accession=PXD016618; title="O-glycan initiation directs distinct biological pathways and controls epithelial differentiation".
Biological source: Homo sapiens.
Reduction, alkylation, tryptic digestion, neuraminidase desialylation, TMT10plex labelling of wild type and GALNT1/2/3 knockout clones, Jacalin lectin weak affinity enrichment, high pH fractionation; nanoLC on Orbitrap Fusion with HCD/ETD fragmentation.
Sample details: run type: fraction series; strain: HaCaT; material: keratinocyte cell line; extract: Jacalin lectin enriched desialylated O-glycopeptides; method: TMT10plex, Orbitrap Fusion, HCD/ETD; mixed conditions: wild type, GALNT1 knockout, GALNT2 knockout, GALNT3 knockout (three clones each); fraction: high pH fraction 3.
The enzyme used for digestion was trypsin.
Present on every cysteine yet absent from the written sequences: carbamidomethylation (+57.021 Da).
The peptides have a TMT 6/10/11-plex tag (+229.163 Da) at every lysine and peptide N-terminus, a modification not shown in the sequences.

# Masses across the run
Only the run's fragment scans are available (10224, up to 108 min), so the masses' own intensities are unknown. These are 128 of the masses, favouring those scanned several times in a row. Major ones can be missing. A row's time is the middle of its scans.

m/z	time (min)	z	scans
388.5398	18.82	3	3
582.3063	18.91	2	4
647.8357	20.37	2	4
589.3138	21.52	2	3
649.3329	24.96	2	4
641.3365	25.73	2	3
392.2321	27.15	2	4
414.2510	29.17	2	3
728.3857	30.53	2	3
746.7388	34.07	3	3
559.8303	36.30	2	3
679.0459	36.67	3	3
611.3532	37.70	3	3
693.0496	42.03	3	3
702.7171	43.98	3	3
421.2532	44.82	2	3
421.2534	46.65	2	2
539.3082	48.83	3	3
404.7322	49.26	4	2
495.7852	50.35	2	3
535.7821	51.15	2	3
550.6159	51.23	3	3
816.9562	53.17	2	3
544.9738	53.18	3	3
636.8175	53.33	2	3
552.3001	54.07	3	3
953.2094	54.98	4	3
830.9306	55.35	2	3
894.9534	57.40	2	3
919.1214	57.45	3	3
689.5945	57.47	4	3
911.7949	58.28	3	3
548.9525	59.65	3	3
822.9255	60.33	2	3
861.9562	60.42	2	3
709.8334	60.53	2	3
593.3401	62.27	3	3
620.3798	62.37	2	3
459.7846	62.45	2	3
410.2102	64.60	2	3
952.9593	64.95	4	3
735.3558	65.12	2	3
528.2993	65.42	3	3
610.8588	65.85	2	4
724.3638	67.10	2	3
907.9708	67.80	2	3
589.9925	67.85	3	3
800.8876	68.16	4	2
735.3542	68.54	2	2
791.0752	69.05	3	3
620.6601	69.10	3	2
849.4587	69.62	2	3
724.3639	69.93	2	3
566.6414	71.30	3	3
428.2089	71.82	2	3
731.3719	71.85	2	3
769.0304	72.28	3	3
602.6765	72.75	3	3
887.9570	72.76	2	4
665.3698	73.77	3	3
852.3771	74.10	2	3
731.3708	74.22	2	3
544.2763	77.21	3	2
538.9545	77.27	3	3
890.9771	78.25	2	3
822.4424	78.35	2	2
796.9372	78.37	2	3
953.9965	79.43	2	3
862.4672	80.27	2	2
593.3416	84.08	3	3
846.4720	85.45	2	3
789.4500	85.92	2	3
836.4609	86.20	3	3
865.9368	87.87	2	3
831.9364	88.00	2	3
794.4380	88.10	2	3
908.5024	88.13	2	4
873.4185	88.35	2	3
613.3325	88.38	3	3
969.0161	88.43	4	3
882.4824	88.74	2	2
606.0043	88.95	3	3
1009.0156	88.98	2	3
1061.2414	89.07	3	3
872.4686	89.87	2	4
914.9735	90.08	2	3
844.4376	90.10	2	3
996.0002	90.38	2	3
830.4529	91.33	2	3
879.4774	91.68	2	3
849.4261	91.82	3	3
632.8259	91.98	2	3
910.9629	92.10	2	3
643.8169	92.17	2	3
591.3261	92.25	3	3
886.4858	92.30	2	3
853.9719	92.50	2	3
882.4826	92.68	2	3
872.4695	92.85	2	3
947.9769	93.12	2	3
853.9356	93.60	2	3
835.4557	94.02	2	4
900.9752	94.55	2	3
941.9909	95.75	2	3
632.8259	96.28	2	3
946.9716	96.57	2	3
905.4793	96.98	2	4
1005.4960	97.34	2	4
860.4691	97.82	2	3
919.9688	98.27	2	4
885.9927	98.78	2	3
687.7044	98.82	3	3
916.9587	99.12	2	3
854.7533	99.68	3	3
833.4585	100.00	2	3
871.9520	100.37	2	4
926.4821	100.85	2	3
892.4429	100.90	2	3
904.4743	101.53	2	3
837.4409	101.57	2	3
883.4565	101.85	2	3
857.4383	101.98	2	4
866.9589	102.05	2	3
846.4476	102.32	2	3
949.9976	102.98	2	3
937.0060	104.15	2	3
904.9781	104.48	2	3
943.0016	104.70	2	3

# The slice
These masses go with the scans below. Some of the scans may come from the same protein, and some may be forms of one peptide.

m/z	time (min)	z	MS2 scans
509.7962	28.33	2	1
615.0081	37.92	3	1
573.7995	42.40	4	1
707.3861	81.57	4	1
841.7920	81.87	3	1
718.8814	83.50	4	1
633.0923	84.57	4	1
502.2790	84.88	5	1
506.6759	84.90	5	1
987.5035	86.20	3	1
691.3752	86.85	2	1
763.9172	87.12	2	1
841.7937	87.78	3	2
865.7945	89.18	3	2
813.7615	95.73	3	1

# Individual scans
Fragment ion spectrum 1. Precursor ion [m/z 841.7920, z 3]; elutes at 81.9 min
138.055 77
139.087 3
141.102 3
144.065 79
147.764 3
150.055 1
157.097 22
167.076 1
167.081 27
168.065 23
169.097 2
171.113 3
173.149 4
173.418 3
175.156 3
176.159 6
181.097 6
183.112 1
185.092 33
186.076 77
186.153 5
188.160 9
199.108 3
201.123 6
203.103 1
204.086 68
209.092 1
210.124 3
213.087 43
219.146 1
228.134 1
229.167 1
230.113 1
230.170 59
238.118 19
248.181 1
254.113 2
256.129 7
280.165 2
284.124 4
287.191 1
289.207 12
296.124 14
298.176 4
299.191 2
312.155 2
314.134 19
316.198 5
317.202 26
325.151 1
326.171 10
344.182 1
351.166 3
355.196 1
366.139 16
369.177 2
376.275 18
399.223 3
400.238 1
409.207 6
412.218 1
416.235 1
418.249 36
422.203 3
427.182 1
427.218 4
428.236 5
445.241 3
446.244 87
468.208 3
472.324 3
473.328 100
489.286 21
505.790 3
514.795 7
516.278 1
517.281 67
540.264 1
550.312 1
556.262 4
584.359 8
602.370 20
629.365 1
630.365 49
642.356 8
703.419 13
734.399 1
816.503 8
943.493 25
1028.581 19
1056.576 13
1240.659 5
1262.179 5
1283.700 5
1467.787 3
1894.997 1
Ions assigned: y2 = 473.328 | b2 = 446.244 | b3 = 517.281 | whole tag = 230.170 | b4 = 630.365 | PD internal = 213.087 | a2 = 418.249 | P[Oxidation]A internal = 185.092 | b1 = 317.202 | b7 = 943.493 | P[Oxidation]A-28 internal = 157.097 | a3 = 489.286 | y3 = 602.370 | APS-18 internal = 238.118 | PTD internal = 314.134 | y7 = 1028.581 | y1 = 376.275 | PTD-18 internal = 296.124 | b8 = 1056.576 | y4 = 703.419 | a1 = 289.207 | PDL internal = 326.171 | y5 = 816.503 | y10(2+) = 642.356 | y3-18 = 584.359 | APS internal = 256.129 | y7(2+) = 514.795 | PT-18 internal = 181.097 | precursor(2+) = 1262.179 | b10 = 1240.659 | b2-18 = 428.236 | y10 = 1283.700 | APD internal = 284.124 | LPTD internal = 427.218 | LP[Oxidation]A internal = 298.176 | PDLTE internal = 556.262 | PT-28 internal = 171.113 | PT internal = 199.108 | AP-28 internal = 141.102 | y7-18(2+) = 505.790 | y12 = 1467.787 | PSAPD internal = 468.208 | P[Oxidation]APS internal = 369.177 | AP internal = 169.097 | y5-17(2+) = 400.238 | y8(2+) = 550.312 | PTDLP[Oxidation] internal = 540.264 | LTE internal = 344.182 | y12(2+) = 734.399
Possible peptides:
* SEALPTDLP[Oxidation]APSAPDLTEPK [fair, 75%]
* none of these [speculative, 25%]
From: Glucosidase 2 subunit beta (PRKCSH, P14314), if the peptide is right

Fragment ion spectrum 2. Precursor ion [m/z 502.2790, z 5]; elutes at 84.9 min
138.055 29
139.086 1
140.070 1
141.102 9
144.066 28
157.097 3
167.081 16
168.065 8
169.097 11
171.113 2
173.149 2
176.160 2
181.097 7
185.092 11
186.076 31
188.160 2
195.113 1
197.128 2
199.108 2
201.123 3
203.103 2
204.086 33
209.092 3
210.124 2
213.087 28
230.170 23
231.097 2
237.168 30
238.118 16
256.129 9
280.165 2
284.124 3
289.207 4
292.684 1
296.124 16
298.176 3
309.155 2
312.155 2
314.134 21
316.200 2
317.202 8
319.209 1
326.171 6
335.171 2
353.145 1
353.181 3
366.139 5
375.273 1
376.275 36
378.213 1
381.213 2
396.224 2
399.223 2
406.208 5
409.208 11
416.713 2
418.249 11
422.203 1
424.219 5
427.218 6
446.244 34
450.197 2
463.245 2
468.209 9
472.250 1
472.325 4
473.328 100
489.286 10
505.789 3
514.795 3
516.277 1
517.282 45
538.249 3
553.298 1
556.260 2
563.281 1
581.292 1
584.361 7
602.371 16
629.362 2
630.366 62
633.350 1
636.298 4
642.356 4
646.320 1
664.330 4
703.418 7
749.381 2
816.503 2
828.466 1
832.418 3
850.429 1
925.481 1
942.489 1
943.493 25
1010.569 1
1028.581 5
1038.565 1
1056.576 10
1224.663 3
Ions assigned: y2 = 473.328 | b4 = 630.366 | b3 = 517.282 | y1 = 376.275 | b2 = 446.244 | y2(2+) = 237.168 | PD internal = 213.087 | b7 = 943.493 | whole tag = 230.170 | PTD internal = 314.134 | PS-18 internal = 167.081 | APS-18 internal = 238.118 | PTD-18 internal = 296.124 | y3 = 602.371 | PA internal = 169.097 | PS internal = 185.092 | a2 = 418.249 | b8 = 1056.576 | a3 = 489.286 | PSAPD internal = 468.209 | PA-28 internal = 141.102 | APS internal = 256.129 | b1 = 317.202 | PT-18 internal = 181.097 | y4 = 703.418 | y3-18 = 584.361 | DLP internal = 326.171 | LPTD internal = 427.218 | y7 = 1028.581 | PAPSA internal = 424.219 | y10(2+) = 642.356 | a1 = 289.207 | APD internal = 284.124 | PS-28 internal = 157.097 | y7(2+) = 514.795 | y7-18(2+) = 505.789 | PAPS internal = 353.181 | b10 = 1224.663 | TE internal = 231.097 | TE-28 internal = 203.103 | y5 = 816.503 | PT internal = 199.108 | PDLTE internal = 556.260 | PT-28 internal = 171.113 | y3-18(2+) = 292.684 | b6 = 828.466 | b8-18 = 1038.565 | PSAPDL internal = 581.292 | y7-18 = 1010.569 | b7-18 = 925.481 | y10-18(2+) = 633.350
Possible peptides:
* SEALPTDLPAPSAPDLTEPK [firm, 99%]
From: Glucosidase 2 subunit beta (PRKCSH, P14314)

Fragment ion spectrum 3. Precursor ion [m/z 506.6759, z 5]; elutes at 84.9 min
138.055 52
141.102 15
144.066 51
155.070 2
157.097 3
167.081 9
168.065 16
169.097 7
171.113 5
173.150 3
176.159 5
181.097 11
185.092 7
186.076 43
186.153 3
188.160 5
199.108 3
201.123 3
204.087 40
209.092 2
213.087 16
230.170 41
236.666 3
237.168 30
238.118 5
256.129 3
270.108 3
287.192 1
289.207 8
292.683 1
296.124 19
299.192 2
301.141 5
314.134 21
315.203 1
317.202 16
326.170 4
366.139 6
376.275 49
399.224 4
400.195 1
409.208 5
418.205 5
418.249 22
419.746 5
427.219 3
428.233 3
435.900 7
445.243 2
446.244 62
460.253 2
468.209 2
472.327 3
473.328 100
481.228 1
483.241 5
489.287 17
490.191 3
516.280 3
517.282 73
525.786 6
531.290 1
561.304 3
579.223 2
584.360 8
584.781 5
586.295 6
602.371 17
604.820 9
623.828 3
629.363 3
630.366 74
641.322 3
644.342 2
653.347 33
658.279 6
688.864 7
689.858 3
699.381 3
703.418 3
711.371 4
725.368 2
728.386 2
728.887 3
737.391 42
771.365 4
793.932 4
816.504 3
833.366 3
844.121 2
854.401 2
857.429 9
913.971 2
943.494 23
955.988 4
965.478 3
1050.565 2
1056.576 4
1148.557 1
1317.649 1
Relative to scan 2, this peptide measures about 21.98 Da heavier. Recurring here: scan 2's b7, b8, y1, y2, y2(2+), y3, y4 and y5. Moved by the same mass, divided by the ion's charge: that scan's y7 to 1050.565, y7(2+) to 525.786, y10(2+) to 653.347.
Ions assigned: y2 = 473.328 | b4 = 630.366 | b3 = 517.282 | b2 = 446.244 | y1 = 376.275 | y12(2+) = 737.391 | whole tag = 230.170 | y10(2+) = 653.347 | y2(2+) = 237.168 | b7 = 943.494 | a2 = 418.249 | PTD internal = 314.134 | PTD-18 internal = 296.124 | a3 = 489.287 | y3 = 602.371 | b1 = 317.202 | PA-28 internal = 141.102 | PT-18 internal = 181.097 | y9(2+) = 604.820 | PS-18 internal = 167.081 | y3-18 = 584.360 | a1 = 289.207 | y11(2+) = 688.864 | PS internal = 185.092 | PA internal = 169.097 | y7(2+) = 525.786 | PT-28 internal = 171.113 | APS-18 internal = 238.118 | b8 = 1056.576 | DLP internal = 326.170 | y13(2+) = 793.932 | y5 = 816.504 | PT internal = 199.108 | LPTD internal = 427.219 | PSAPD[Cation:Na] internal = 490.191 | y12-18(2+) iso1 = 728.887 | y8(2+) = 561.304 | y4 = 703.418 | b2-18 = 428.233 | APS internal = 256.129 | PS-28 internal = 157.097 | y12-18(2+) = 728.386 | y10-18(2+) = 644.342 | y7 = 1050.565 | y3-18(2+) = 292.683
Possible peptides:
* SEALPTDLPAPSAPDLTEPK plus a sodium ion in place of a proton (+21.982 Da), site not determined [good, 90%]
From: Glucosidase 2 subunit beta (PRKCSH, P14314)

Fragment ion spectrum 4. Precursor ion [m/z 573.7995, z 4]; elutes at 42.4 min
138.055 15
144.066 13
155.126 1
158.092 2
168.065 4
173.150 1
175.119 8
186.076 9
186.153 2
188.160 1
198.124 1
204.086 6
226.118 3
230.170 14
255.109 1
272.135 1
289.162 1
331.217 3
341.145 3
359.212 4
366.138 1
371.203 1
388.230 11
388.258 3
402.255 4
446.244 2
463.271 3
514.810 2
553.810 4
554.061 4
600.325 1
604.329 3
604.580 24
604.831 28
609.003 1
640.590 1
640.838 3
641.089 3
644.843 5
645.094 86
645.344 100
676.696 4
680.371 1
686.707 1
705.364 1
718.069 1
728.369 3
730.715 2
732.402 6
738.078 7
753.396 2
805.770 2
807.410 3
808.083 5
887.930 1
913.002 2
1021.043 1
Ions assigned: whole tag = 230.170 | y3 = 388.230 | y1 = 175.119 | b3(2+) = 402.255 | b1 = 359.212 | y6 = 728.369 | PQD internal = 341.145 | a1 = 331.217 | b2 = 446.244 | y1-17 = 158.092 | b5(2+) = 514.810 | y2-17 = 272.135 | y2 = 289.162 | y3-17 = 371.203
Possible peptides:
* ESKPQAGT[Phospho]ARPQDVNR [fair, 70%]
* none of these [speculative, 30%]
From: Insulin-like growth factor-binding protein 6 (IGFBP6, P24592), if the peptide is right

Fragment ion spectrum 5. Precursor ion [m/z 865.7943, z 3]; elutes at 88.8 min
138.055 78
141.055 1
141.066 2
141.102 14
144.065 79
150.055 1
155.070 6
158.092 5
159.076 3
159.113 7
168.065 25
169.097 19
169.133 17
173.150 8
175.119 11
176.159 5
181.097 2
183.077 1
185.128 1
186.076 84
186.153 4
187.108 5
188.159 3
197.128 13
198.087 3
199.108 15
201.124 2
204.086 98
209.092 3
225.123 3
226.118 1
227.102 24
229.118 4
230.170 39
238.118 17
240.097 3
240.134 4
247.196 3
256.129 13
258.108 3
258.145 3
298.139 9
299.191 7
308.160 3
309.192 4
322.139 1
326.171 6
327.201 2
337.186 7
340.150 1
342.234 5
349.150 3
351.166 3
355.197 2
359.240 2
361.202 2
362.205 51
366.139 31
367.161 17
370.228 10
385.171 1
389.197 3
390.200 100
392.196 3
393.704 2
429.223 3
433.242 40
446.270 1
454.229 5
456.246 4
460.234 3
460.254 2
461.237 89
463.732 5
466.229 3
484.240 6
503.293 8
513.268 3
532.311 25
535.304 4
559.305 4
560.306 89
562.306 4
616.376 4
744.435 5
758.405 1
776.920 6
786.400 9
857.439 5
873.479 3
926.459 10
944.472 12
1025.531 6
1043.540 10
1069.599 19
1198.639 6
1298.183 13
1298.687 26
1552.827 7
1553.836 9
Ions assigned: b1 = 390.200 | b2 = 461.237 | b3 = 560.306 | a1 = 362.205 | a2 = 433.242 | whole tag = 230.170 | precursor(2+) iso1 = 1298.687 | a3 = 532.311 | PE internal = 227.102 | y10 = 1069.599 | PA internal = 169.097 | PAS-18 internal = 238.118 | VP-28 internal = 169.133 | PE-28 internal = 199.108 | PA-28 internal = 141.102 | precursor(2+) = 1298.183 | PAS internal = 256.129 | VP internal = 197.128 | b7 = 944.472 | y1 = 175.119 | b8 = 1043.540 | b7-18 = 926.459 | PEA internal = 298.139 | b5 = 786.400 | y15 iso1 = 1553.836 | y5 = 503.293 | SV-28 internal = 159.113 | y15 = 1552.827 | VPE internal = 326.171 | y15(2+) = 776.920 | PEASV internal = 484.240 | b8-18 = 1025.531 | y11 = 1198.639 | b6 = 857.439 | y1-17 = 158.092 | y7 = 744.435 | SV internal = 187.108 | PVEQ internal = 454.229 | y10(2+) = 535.304 | y6 = 616.376 | VE internal = 229.118 | ASV-18 internal = 240.134 | PE-18 internal = 209.092 | y8 = 873.479 | EQ-18 internal = 240.097 | AS internal = 159.076 | EQ internal = 258.108 | VPE-18 internal = 308.160 | ASV internal = 258.145 | AS-18 internal = 141.066 | y3 = 359.240 | ASVP internal = 355.197 | VE-28 internal = 201.124 | PEAS internal = 385.171 | a5 = 758.405 | AL internal = 185.128 | y4 = 446.270
Possible peptides:
* CAVPEASVPASVEPVEQLGSALR [firm, 99%]
From: Protein shisa-5 (SHISA5, Q8N114)

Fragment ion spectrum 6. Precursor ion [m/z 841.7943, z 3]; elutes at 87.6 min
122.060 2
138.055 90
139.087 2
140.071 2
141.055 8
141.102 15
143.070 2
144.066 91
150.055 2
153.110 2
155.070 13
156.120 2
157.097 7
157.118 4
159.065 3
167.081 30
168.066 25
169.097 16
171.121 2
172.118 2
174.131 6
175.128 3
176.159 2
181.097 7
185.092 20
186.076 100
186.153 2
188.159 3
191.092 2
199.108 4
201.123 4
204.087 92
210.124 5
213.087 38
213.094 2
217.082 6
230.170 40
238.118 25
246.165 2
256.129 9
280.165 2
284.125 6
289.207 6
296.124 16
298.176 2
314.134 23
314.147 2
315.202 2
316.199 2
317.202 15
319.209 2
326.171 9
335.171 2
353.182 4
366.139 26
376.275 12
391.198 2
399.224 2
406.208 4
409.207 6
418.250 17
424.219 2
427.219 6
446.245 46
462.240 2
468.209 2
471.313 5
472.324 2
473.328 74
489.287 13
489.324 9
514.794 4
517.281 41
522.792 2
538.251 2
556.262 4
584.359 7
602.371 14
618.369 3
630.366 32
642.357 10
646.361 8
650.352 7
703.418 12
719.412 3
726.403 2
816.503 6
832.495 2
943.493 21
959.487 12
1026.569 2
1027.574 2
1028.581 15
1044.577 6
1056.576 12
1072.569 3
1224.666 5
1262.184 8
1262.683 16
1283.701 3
Ions assigned: y2 = 473.328 | b2 = 446.245 | b3 = 517.281 | whole tag = 230.170 | b4 = 630.366 | APS-18 internal = 238.118 | PTD internal = 314.134 | b7 = 943.493 | a2 = 418.250 | PTD-18 internal = 296.124 | precursor(2+) iso1 = 1262.683 | b1 = 317.202 | a8 = 1028.581 | y3 = 602.371 | a3 = 489.287 | y1 = 376.275 | b8 = 1056.576 | y4 = 703.418 | APS internal = 256.129 | DLP internal = 326.171 | precursor(2+) = 1262.184 | y10(2+) = 650.352 | y3-18 = 584.359 | y5 = 816.503 | a1 = 289.207 | LPTD internal = 427.219 | y7 = 1044.577 | b10 = 1224.666 | PAPS internal = 353.182 | y7(2+) = 522.792 | y7-18 iso1 = 1027.574 | PAPSA internal = 424.219 | y7-18 = 1026.569
Possible peptides:
* SEALPTDLPAPSAP[Oxidation]DLTEPK [tentative, 45%]
* SEALPTDLPAP[Oxidation]SAPDLTEPK [speculative, 15%]
* SEALPTDLP[Oxidation]APSAPDLTEPK [speculative, 5%]
* none of these [speculative, 35%]
These differ only in where the modification sits.
From: Glucosidase 2 subunit beta (PRKCSH, P14314), if the peptide is right

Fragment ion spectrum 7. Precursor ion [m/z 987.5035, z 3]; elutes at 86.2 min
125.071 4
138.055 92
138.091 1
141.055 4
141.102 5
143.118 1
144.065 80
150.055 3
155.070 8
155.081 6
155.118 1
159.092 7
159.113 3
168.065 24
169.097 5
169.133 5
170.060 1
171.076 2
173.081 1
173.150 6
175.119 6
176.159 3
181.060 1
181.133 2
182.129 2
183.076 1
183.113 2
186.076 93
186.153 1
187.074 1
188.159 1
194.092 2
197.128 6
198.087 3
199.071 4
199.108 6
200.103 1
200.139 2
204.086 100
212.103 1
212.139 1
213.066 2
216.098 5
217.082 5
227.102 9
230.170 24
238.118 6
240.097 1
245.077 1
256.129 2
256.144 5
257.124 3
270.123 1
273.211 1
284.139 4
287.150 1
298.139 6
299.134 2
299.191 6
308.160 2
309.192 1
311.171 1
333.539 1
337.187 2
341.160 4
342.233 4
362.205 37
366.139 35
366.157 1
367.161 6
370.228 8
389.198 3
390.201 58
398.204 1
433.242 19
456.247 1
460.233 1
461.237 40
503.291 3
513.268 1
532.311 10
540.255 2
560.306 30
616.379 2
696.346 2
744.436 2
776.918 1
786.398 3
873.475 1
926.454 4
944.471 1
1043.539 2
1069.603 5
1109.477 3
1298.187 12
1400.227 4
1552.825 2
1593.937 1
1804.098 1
Ions assigned: HexNAc = 204.086 | HexNAc-H2O = 186.076 | HexNAc fragment = 138.055 | HexNAc fragment = 144.065 | b1 = 390.201 | b2 = 461.237 | a1 = 362.205 | HexHexNAc = 366.139 | b3 = 560.306 | HexNAc-2H2O = 168.065 | whole tag = 230.170 | a2 = 433.242 | Y0(2+) = 1298.187 | a3 = 532.311 | PE internal = 227.102 | PAS-18 internal = 238.118 | VP internal = 197.128 | PEA internal = 298.139 | y1 = 175.119 | PE-28 internal = 199.108 | VP-28 internal = 169.133 | y10 = 1069.603 | PA-28 internal = 141.102 | GSA internal = 216.098 | PA internal = 169.097 | b7-18 = 926.454 | GSA-18 internal = 198.087 | b5 = 786.398 | y5 = 503.291 | b8 = 1043.539 | y15 = 1552.825 | PAS internal = 256.129 | y7 = 744.436 | y6 = 616.379 | b7 = 944.471 | y8 = 873.475 | y15(2+) = 776.918
Possible peptides:
* CAVPEASVPASVEPVEQLGSALR plus O-linked sugar of composition HexNAc1Hex1 (+365.132 Da), site not determined [good, 90%]
From: Protein shisa-5 (SHISA5, Q8N114)

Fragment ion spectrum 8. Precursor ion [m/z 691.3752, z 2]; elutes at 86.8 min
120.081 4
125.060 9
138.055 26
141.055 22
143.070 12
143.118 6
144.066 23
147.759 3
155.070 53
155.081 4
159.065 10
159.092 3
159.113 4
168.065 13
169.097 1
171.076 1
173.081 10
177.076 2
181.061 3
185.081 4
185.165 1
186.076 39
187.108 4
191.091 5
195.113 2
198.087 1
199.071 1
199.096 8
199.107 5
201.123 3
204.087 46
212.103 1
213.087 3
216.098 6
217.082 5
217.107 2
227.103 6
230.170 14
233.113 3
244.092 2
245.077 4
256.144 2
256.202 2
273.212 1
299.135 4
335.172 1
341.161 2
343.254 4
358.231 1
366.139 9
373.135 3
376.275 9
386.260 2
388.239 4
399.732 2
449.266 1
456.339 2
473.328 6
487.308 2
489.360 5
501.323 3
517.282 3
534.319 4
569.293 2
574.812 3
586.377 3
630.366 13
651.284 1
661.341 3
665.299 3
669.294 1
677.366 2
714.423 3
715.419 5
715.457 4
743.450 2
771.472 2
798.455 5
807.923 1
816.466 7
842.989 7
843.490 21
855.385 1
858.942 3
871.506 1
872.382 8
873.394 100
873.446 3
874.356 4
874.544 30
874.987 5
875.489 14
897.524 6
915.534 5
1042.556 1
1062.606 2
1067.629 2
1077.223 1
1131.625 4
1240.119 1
Ions assigned: whole tag = 230.170 | b6 = 816.466 | b7-18 = 897.524 | b7 = 915.534 | b6-18 = 798.455 | b5 = 715.419 | b9-18 = 1131.625 | immonium F = 120.081 | y2 = 233.113 | b4 = 586.377 | b8 = 1062.606 | b2 = 386.260 | b3 = 487.308
Possible peptides:
* GVTVETVFSVD [good, 90%]
From: Proteinase-activated receptor 2 (F2RL1, P55085)

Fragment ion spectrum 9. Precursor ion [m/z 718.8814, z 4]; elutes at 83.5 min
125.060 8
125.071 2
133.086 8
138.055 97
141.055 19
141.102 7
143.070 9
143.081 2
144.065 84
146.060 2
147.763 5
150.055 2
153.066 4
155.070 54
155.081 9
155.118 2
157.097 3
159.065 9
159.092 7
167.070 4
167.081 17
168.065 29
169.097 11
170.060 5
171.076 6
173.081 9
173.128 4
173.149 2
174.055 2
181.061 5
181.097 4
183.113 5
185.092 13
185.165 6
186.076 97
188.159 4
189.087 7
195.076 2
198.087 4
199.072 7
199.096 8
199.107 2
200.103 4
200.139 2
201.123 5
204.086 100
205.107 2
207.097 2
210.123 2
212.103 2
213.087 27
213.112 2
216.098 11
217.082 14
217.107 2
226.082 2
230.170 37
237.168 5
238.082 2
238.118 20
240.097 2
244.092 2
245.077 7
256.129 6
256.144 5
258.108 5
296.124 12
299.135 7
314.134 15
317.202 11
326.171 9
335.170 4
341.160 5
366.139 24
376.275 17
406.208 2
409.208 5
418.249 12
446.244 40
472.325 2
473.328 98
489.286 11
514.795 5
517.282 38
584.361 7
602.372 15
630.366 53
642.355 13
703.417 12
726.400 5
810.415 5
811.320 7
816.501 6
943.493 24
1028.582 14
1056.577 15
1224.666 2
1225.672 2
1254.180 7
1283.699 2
Ions assigned: HexNAc = 204.086 | y2 = 473.328 | HexNAc fragment = 138.055 | HexNAc-H2O = 186.076 | HexNAc fragment = 144.065 | b4 = 630.366 | b2 = 446.244 | b3 = 517.282 | whole tag = 230.170 | HexNAc-2H2O = 168.065 | PD internal = 213.087 | b7 = 943.493 | HexHexNAc = 366.139 | APS-18 internal = 238.118 | PS-18 internal = 167.081 | y1 = 376.275 | y3 = 602.372 | PTD internal = 314.134 | b8 = 1056.577 | y7 = 1028.582 | TD internal = 217.082 | PS internal = 185.092 | y10(2+) = 642.355 | y4 = 703.417 | PTD-18 internal = 296.124 | a2 = 418.249 | PA internal = 169.097 | b1 = 317.202 | a3 = 489.286 | DLP internal = 326.171 | PA-28 internal = 141.102 | TD-28 internal = 189.087 | TD-18 internal = 199.072 | y3-18 = 584.361 | Y0(2+) = 1254.180 | y5 = 816.501 | APS internal = 256.129 | y7(2+) = 514.795 | y12(2+) = 726.400 | y2(2+) = 237.168 | PT-18 internal = 181.097 | PS-28 internal = 157.097 | b10 iso1 = 1225.672 | y10 = 1283.699 | b10 = 1224.666 | PT internal = 199.107
Possible peptides:
* SEALPTDLPAPSAPDLTEPK + O-linked sugar of composition HexNAc1Hex1 (+365.132 Da) (site open) [good, 90%]
From: Glucosidase 2 subunit beta (PRKCSH, P14314)

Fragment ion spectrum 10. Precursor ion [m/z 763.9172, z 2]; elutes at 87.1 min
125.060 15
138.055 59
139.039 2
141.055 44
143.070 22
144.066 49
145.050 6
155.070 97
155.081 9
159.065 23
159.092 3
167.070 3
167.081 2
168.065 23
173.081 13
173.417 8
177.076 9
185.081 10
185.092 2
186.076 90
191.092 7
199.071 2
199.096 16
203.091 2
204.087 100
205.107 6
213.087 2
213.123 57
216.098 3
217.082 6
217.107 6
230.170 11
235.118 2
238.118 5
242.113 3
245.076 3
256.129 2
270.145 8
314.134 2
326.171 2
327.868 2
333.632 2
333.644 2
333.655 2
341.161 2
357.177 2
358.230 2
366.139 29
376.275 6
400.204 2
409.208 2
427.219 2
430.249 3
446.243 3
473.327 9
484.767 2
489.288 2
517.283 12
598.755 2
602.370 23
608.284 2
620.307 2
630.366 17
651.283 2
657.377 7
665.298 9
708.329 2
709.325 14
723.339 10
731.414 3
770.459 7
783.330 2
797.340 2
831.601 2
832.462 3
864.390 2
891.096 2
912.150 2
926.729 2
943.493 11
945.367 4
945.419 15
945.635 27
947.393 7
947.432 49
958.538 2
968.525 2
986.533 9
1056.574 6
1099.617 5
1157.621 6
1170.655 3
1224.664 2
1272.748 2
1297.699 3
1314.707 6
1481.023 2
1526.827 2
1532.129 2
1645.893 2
Ions assigned: y2 = 213.123 | whole tag = 230.170 | b8 = 986.533 | y3 = 270.145 | b5 = 657.377 | b6 = 770.459 | b12 = 1314.707 | b9 = 1099.617 | b10 = 1170.655 | b2 = 430.249 | b8-18 = 968.525 | precursor = 1526.827 | y4 = 357.177 | a8 = 958.538
Possible peptides:
* AELGGISELASGPP [good, 90%]
From: Isoform 5 of Solute carrier family 41 member 3 (SLC41A3, Q96GZ6-5) (or a close relative)

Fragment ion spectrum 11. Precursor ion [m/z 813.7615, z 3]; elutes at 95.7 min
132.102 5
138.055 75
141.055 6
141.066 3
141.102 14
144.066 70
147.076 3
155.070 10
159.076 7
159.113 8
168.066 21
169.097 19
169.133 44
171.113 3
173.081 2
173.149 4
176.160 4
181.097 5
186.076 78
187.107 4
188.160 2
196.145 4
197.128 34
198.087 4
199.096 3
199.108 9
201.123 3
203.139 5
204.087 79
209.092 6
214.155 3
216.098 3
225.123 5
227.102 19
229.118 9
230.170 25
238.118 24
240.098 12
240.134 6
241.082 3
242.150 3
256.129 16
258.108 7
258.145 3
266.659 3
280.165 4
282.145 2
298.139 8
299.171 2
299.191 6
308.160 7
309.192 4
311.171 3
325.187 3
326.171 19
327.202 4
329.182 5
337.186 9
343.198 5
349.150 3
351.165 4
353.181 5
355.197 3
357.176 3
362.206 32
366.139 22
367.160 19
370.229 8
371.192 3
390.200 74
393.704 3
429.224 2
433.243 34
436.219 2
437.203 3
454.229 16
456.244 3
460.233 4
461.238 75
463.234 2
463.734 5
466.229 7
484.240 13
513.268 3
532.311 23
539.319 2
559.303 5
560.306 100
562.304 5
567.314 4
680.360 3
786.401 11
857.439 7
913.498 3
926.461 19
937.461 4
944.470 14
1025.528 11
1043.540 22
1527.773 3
Relative to scan 5, the neutral mass is about 156.10 Da lighter. Shared peaks include that scan's b1, b2, b3, b5, b6, b7 and b8. Moved by the same mass: scan 5's y3 to 203.139 (y2 here), y10 to 913.498 (y9 here).
Ions assigned: b3 = 560.306 | b2 = 461.238 | b1 = 390.200 | a2 = 433.243 | a1 = 362.206 | whole tag = 230.170 | PAS-18 internal = 238.118 | a3 = 532.311 | b8 = 1043.540 | VPE internal = 326.171 | b7-18 = 926.461 | PVEQ internal = 454.229 | PAS internal = 256.129 | b7 = 944.470 | PEASV internal = 484.240 | b8-18 = 1025.528 | b5 = 786.401 | PEA internal = 298.139 | b6 = 857.439 | VPE-18 internal = 308.160 | ASV-18 internal = 240.134 | y1 = 132.102 | y4-18 = 329.182 | EQL-18 internal = 353.181 | y2 = 203.139 | PVEQL internal = 567.314 | GSA-18 internal = 198.087 | ASVP internal = 355.197 | VEQ internal = 357.176 | EQL internal = 371.192 | ASV internal = 258.145 | GSA internal = 216.098 | y9 = 913.498 | QLG internal = 299.171
Possible peptides:
* CAVPEASVPASVEPVEQLGSAL [good, 90%]
From: Protein shisa-5 (SHISA5, Q8N114)

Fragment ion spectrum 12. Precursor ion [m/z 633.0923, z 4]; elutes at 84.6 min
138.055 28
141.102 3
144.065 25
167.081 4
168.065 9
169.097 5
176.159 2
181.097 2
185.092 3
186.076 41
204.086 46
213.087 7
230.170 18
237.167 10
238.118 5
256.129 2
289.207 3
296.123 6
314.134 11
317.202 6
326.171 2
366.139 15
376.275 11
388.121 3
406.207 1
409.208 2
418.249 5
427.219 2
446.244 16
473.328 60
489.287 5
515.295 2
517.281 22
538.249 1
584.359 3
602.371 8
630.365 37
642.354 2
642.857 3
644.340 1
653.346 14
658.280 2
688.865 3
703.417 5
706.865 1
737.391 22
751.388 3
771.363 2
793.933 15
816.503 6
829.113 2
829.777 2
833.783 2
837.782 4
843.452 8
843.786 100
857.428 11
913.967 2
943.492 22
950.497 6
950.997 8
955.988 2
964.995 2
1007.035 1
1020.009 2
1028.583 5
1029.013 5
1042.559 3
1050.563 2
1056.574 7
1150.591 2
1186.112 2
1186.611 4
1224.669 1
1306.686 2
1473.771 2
The same neutral mass as scan 3, in a different charge state and at about the same time. Shared peaks include scan 3's y3, y4, y5, y7, y10(2+), y11(2+), y12(2+) and y13(2+).
Ions assigned: precursor(3+) = 843.786 | y2 = 473.328 | b4 = 630.365 | b3 = 517.281 | b7 = 943.492 | y12(2+) = 737.391 | whole tag = 230.170 | b2 = 446.244 | y13(2+) = 793.933 | y10(2+) = 653.346 | y1 = 376.275 | PTD internal = 314.134 | y2(2+) = 237.167 | y3 = 602.371 | y16(2+) iso1 = 950.997 | b8 = 1056.574 | PTD-18 internal = 296.123 | y5 = 816.503 | b1 = 317.202 | y16(2+) = 950.497 | a2 = 418.249 | y4 = 703.417 | a8 = 1028.583 | a3 = 489.287 | PA internal = 169.097 | APS-18 internal = 238.118 | PS-18 internal = 167.081 | y3-18 = 584.359 | PA-28 internal = 141.102 | a1 = 289.207 | y11(2+) = 688.865 | PS internal = 185.092 | y18(2+) = 1042.559 | DLP internal = 326.171 | y7 = 1050.563 | y12 = 1473.771 | APS internal = 256.129 | LPTD internal = 427.219 | b10 = 1224.669 | y17(2+) = 1007.035 | y10-18(2+) = 644.340
Possible peptides:
* SEALPTDLPAPSAPDLTEPK, carrying a sodium ion in place of a proton (+21.982 Da) at an undetermined site [good, 90%]
From: Glucosidase 2 subunit beta (PRKCSH, P14314)

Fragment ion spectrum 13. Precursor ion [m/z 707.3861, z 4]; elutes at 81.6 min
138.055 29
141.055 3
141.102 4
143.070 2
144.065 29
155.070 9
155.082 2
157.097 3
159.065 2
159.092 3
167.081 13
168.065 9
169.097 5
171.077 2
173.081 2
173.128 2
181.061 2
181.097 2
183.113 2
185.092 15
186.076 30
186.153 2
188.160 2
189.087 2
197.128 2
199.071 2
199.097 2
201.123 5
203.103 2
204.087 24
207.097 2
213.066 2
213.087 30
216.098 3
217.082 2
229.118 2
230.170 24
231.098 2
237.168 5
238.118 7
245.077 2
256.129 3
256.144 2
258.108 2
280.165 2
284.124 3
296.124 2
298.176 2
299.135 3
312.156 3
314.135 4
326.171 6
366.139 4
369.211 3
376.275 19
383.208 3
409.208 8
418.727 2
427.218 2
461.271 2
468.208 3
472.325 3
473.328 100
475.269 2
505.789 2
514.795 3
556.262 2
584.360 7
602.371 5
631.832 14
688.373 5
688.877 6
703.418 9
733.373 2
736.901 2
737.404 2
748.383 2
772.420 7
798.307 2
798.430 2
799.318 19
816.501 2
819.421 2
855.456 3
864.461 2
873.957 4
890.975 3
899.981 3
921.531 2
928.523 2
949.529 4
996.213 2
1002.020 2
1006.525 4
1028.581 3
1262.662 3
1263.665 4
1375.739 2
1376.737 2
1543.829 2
Against scan 2, this peptide measures about 319.16 Da heavier. Shared peaks include scan 2's y1, y2, y2(2+), y3, y4, y5, y7 and y7(2+). Shifted by that mass: scan 2's b4 to 949.529 (b6 here), b7 to 1262.662 (b9 here), b8 to 1375.739 (b10 here), b10 to 1543.829 (b12 here).
Ions assigned: y2 = 473.328 | whole tag = 230.170 | y1 = 376.275 | b9(2+) = 631.832 | y4 = 703.418 | APS-18 internal = 238.118 | b12(2+) = 772.420 | y3-18 = 584.360 | DLP internal = 326.171 | b10(2+) iso1 = 688.877 | b10(2+) = 688.373 | y2(2+) = 237.168 | y3 = 602.371 | b6 = 949.529 | b9 iso1 = 1263.665 | PTD internal = 314.135 | b9 = 1262.662 | y7(2+) = 514.795 | APS internal = 256.129 | b15(2+) = 899.981 | y15(2+) = 890.975 | b14-18(2+) = 855.456 | y7 = 1028.581 | b4(2+) = 383.208 | APD internal = 284.124 | PSAPD internal = 468.208 | b14(2+) = 864.461 | b12 = 1543.829 | LPTD internal = 427.218 | b11(2+) iso1 = 737.404 | y5 = 816.501 | b11(2+) = 736.901 | b4-17 = 748.383 | PDLTE internal = 556.262 | b6(2+) = 475.269 | b5-17 = 819.421 | PTD-18 internal = 296.124 | b10 iso1 = 1376.737 | a6 = 921.531 | y7-18(2+) = 505.789 | b5(2+) = 418.727 | b10 = 1375.739
Possible peptides:
* YRSEALPTDLPAPSAPDLTEPK [firm, 99%]
From: Glucosidase 2 subunit beta (PRKCSH, P14314)

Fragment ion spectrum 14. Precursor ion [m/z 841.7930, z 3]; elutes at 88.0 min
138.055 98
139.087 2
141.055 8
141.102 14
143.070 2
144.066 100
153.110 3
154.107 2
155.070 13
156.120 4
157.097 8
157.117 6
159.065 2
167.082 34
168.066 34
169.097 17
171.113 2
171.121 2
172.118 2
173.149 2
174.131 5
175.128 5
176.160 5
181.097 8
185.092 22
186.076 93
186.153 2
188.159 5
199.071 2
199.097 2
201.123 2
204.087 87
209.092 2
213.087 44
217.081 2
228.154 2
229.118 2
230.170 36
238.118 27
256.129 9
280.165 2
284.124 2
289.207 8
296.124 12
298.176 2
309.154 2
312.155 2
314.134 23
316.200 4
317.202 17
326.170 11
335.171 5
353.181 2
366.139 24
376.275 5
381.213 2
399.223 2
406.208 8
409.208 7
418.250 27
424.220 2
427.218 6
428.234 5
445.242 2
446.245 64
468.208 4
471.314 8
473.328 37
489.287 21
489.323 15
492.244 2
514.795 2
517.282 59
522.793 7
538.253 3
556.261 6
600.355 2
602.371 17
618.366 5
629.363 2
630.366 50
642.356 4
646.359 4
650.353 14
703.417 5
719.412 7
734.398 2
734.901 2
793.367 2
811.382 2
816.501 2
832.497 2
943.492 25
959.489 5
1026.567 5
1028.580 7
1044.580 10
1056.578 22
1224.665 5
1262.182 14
Compared with scan 2, the neutral mass is about 16.00 Da heavier. Shared peaks include that scan's b1, b2, b3, b4, b7, b8, b10 and y1. Moved by the same mass: that scan's y2 to 489.323, y3 to 618.366, y4 to 719.412, y5 to 832.497, y7 to 1044.580.
Ions assigned: b2 = 446.245 | b3 = 517.282 | b4 = 630.366 | whole tag = 230.170 | APS-18 internal = 238.118 | a2 = 418.250 | b7 = 943.492 | PTD internal = 314.134 | b8 = 1056.578 | a3 = 489.287 | b1 = 317.202 | a4 = 602.371 | y2 = 489.323 | y10(2+) = 650.353 | precursor(2+) = 1262.182 | PTD-18 internal = 296.124 | DLP internal = 326.170 | y7 = 1044.580 | APS internal = 256.129 | y2-18 = 471.314 | a1 = 289.207 | y7(2+) = 522.793 | y4 = 719.412 | a8 = 1028.580 | LPTD internal = 427.218 | PDLTE internal = 556.261 | b2-18 = 428.234 | y3 = 618.366 | b10 = 1224.665 | y1 = 376.275 | y7-18 = 1026.567 | PSAPD internal = 468.208 | PAPS internal = 353.181 | y12(2+) iso1 = 734.901 | y3-18 = 600.355 | PAPSA internal = 424.220 | y12(2+) = 734.398 | y5 = 832.497 | APD internal = 284.124
Possible peptides:
* SEALPTDLPAPSAPDLTEP[Oxidation]K [fair, 65%]
* SEALPTDLPAPSAP[Oxidation]DLTEPK [speculative, 5%]
* none of these [speculative, 30%]
These differ only in where the modification sits.
From: Glucosidase 2 subunit beta (PRKCSH, P14314), if the peptide is right

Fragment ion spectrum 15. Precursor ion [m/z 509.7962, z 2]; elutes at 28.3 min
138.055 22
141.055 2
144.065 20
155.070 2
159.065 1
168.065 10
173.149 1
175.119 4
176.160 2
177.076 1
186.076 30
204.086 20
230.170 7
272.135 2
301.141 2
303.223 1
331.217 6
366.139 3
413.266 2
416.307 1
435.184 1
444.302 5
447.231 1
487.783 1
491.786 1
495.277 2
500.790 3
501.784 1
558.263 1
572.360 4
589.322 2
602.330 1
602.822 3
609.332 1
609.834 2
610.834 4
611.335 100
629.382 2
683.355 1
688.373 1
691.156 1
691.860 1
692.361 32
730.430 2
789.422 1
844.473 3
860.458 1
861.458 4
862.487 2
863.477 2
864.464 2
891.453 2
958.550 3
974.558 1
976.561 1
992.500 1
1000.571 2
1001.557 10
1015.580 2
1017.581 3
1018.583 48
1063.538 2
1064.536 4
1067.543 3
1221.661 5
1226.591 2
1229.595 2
Ions assigned: precursor = 1018.583 | whole tag = 230.170 | b1 = 331.217 | b2 = 444.302 | y1 = 175.119 | b3 = 572.360 | precursor-18(2+) = 500.790 | b6 = 844.473 | b4 = 629.382 | y2-17 = 272.135 | b5 = 730.430 | a1 = 303.223 | y6 = 688.373 | a2 = 416.307 | y4 = 447.231 | y5-17 = 558.263
Possible peptides:
* TIQGTNR [fair, 75%]
* none of these [speculative, 25%]
From: Proteinase-activated receptor 2 (F2RL1, P55085), if the peptide is right

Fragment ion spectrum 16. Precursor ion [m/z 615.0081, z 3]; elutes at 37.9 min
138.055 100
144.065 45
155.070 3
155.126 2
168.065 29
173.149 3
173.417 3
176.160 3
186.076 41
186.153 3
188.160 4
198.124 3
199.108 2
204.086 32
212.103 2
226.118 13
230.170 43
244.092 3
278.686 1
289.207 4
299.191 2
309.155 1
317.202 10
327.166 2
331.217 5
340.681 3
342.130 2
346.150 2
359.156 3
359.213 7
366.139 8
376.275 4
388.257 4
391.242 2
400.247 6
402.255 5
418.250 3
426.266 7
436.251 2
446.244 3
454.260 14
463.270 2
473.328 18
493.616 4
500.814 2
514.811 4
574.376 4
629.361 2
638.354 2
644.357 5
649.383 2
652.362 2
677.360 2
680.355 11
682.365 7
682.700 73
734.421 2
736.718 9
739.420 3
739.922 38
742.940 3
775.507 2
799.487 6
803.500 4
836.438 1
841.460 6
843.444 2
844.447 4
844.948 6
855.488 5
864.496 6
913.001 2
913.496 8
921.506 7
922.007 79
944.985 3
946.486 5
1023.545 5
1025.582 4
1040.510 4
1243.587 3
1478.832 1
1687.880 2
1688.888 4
Ions assigned: precursor(2+) = 922.007 | whole tag = 230.170 | b1 = 359.213 | b3(2+) = 402.255 | b12(2+) = 855.488 | a1 = 331.217 | b5(2+) = 514.811 | b3 = 803.500 | y10 = 1040.510 | y2-18 = 244.092 | y3 = 359.156 | b2 = 446.244 | a2 = 418.250 | b10-17(2+) = 734.421 | y3-17 = 342.130 | a3 = 775.507 | b8(2+) = 629.361
Possible peptides:
* ESKPQAGTARPQD [fair, 80%]
* none of these [speculative, 20%]
From: Insulin-like growth factor-binding protein 6 (IGFBP6, P24592), if the peptide is right

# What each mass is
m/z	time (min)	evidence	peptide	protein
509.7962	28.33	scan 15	TIQGTNR (uncertain)	F2RL1, if the peptide is right
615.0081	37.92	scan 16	ESKPQAGTARPQD (uncertain)	IGFBP6, if the peptide is right
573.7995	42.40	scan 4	ESKPQAGT[Phospho]ARPQDVNR (uncertain)	IGFBP6, if the peptide is right
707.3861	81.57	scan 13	YRSEALPTDLPAPSAPDLTEPK	PRKCSH
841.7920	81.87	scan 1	SEALPTDLP[Oxidation]APSAPDLTEPK (uncertain)	PRKCSH, if the peptide is right
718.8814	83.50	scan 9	SEALPTDLPAPSAPDLTEPK with O-linked sugar of composition HexNAc1Hex1 (+365.132 Da); the site is not settled	PRKCSH
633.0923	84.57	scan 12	SEALPTDLPAPSAPDLTEPK with a sodium ion in place of a proton (+21.982 Da) (unlocalised)	PRKCSH
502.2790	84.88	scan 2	SEALPTDLPAPSAPDLTEPK	PRKCSH
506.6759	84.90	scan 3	SEALPTDLPAPSAPDLTEPK and a sodium ion in place of a proton (+21.982 Da), position not fixed by the fragments	PRKCSH
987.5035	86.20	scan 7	CAVPEASVPASVEPVEQLGSALR and O-linked sugar of composition HexNAc1Hex1 (+365.132 Da), position not fixed by the fragments	SHISA5
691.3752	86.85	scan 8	GVTVETVFSVD	F2RL1
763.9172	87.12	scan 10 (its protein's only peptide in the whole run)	AELGGISELASGPP	SLC41A3 (or a close relative) (rests on one peptide)
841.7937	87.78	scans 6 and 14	SEALPTDLPAPSAPDLTEP[Oxidation]K (uncertain)	PRKCSH, if the peptide is right
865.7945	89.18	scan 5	CAVPEASVPASVEPVEQLGSALR	SHISA5
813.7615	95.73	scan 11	CAVPEASVPASVEPVEQLGSAL	SHISA5

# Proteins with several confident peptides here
- Scans 2, 3, 9, 12 and 13: 2 peptides of Glucosidase 2 subunit beta (PRKCSH, P14314). These scans cover residues 280-301 of its 528 residues. Scans 1, 6 and 14 may belong here too.
- Scans 5, 7 and 11: 2 peptides of Protein shisa-5 (SHISA5, Q8N114). These scans cover residues 72-94 of its 240 residues.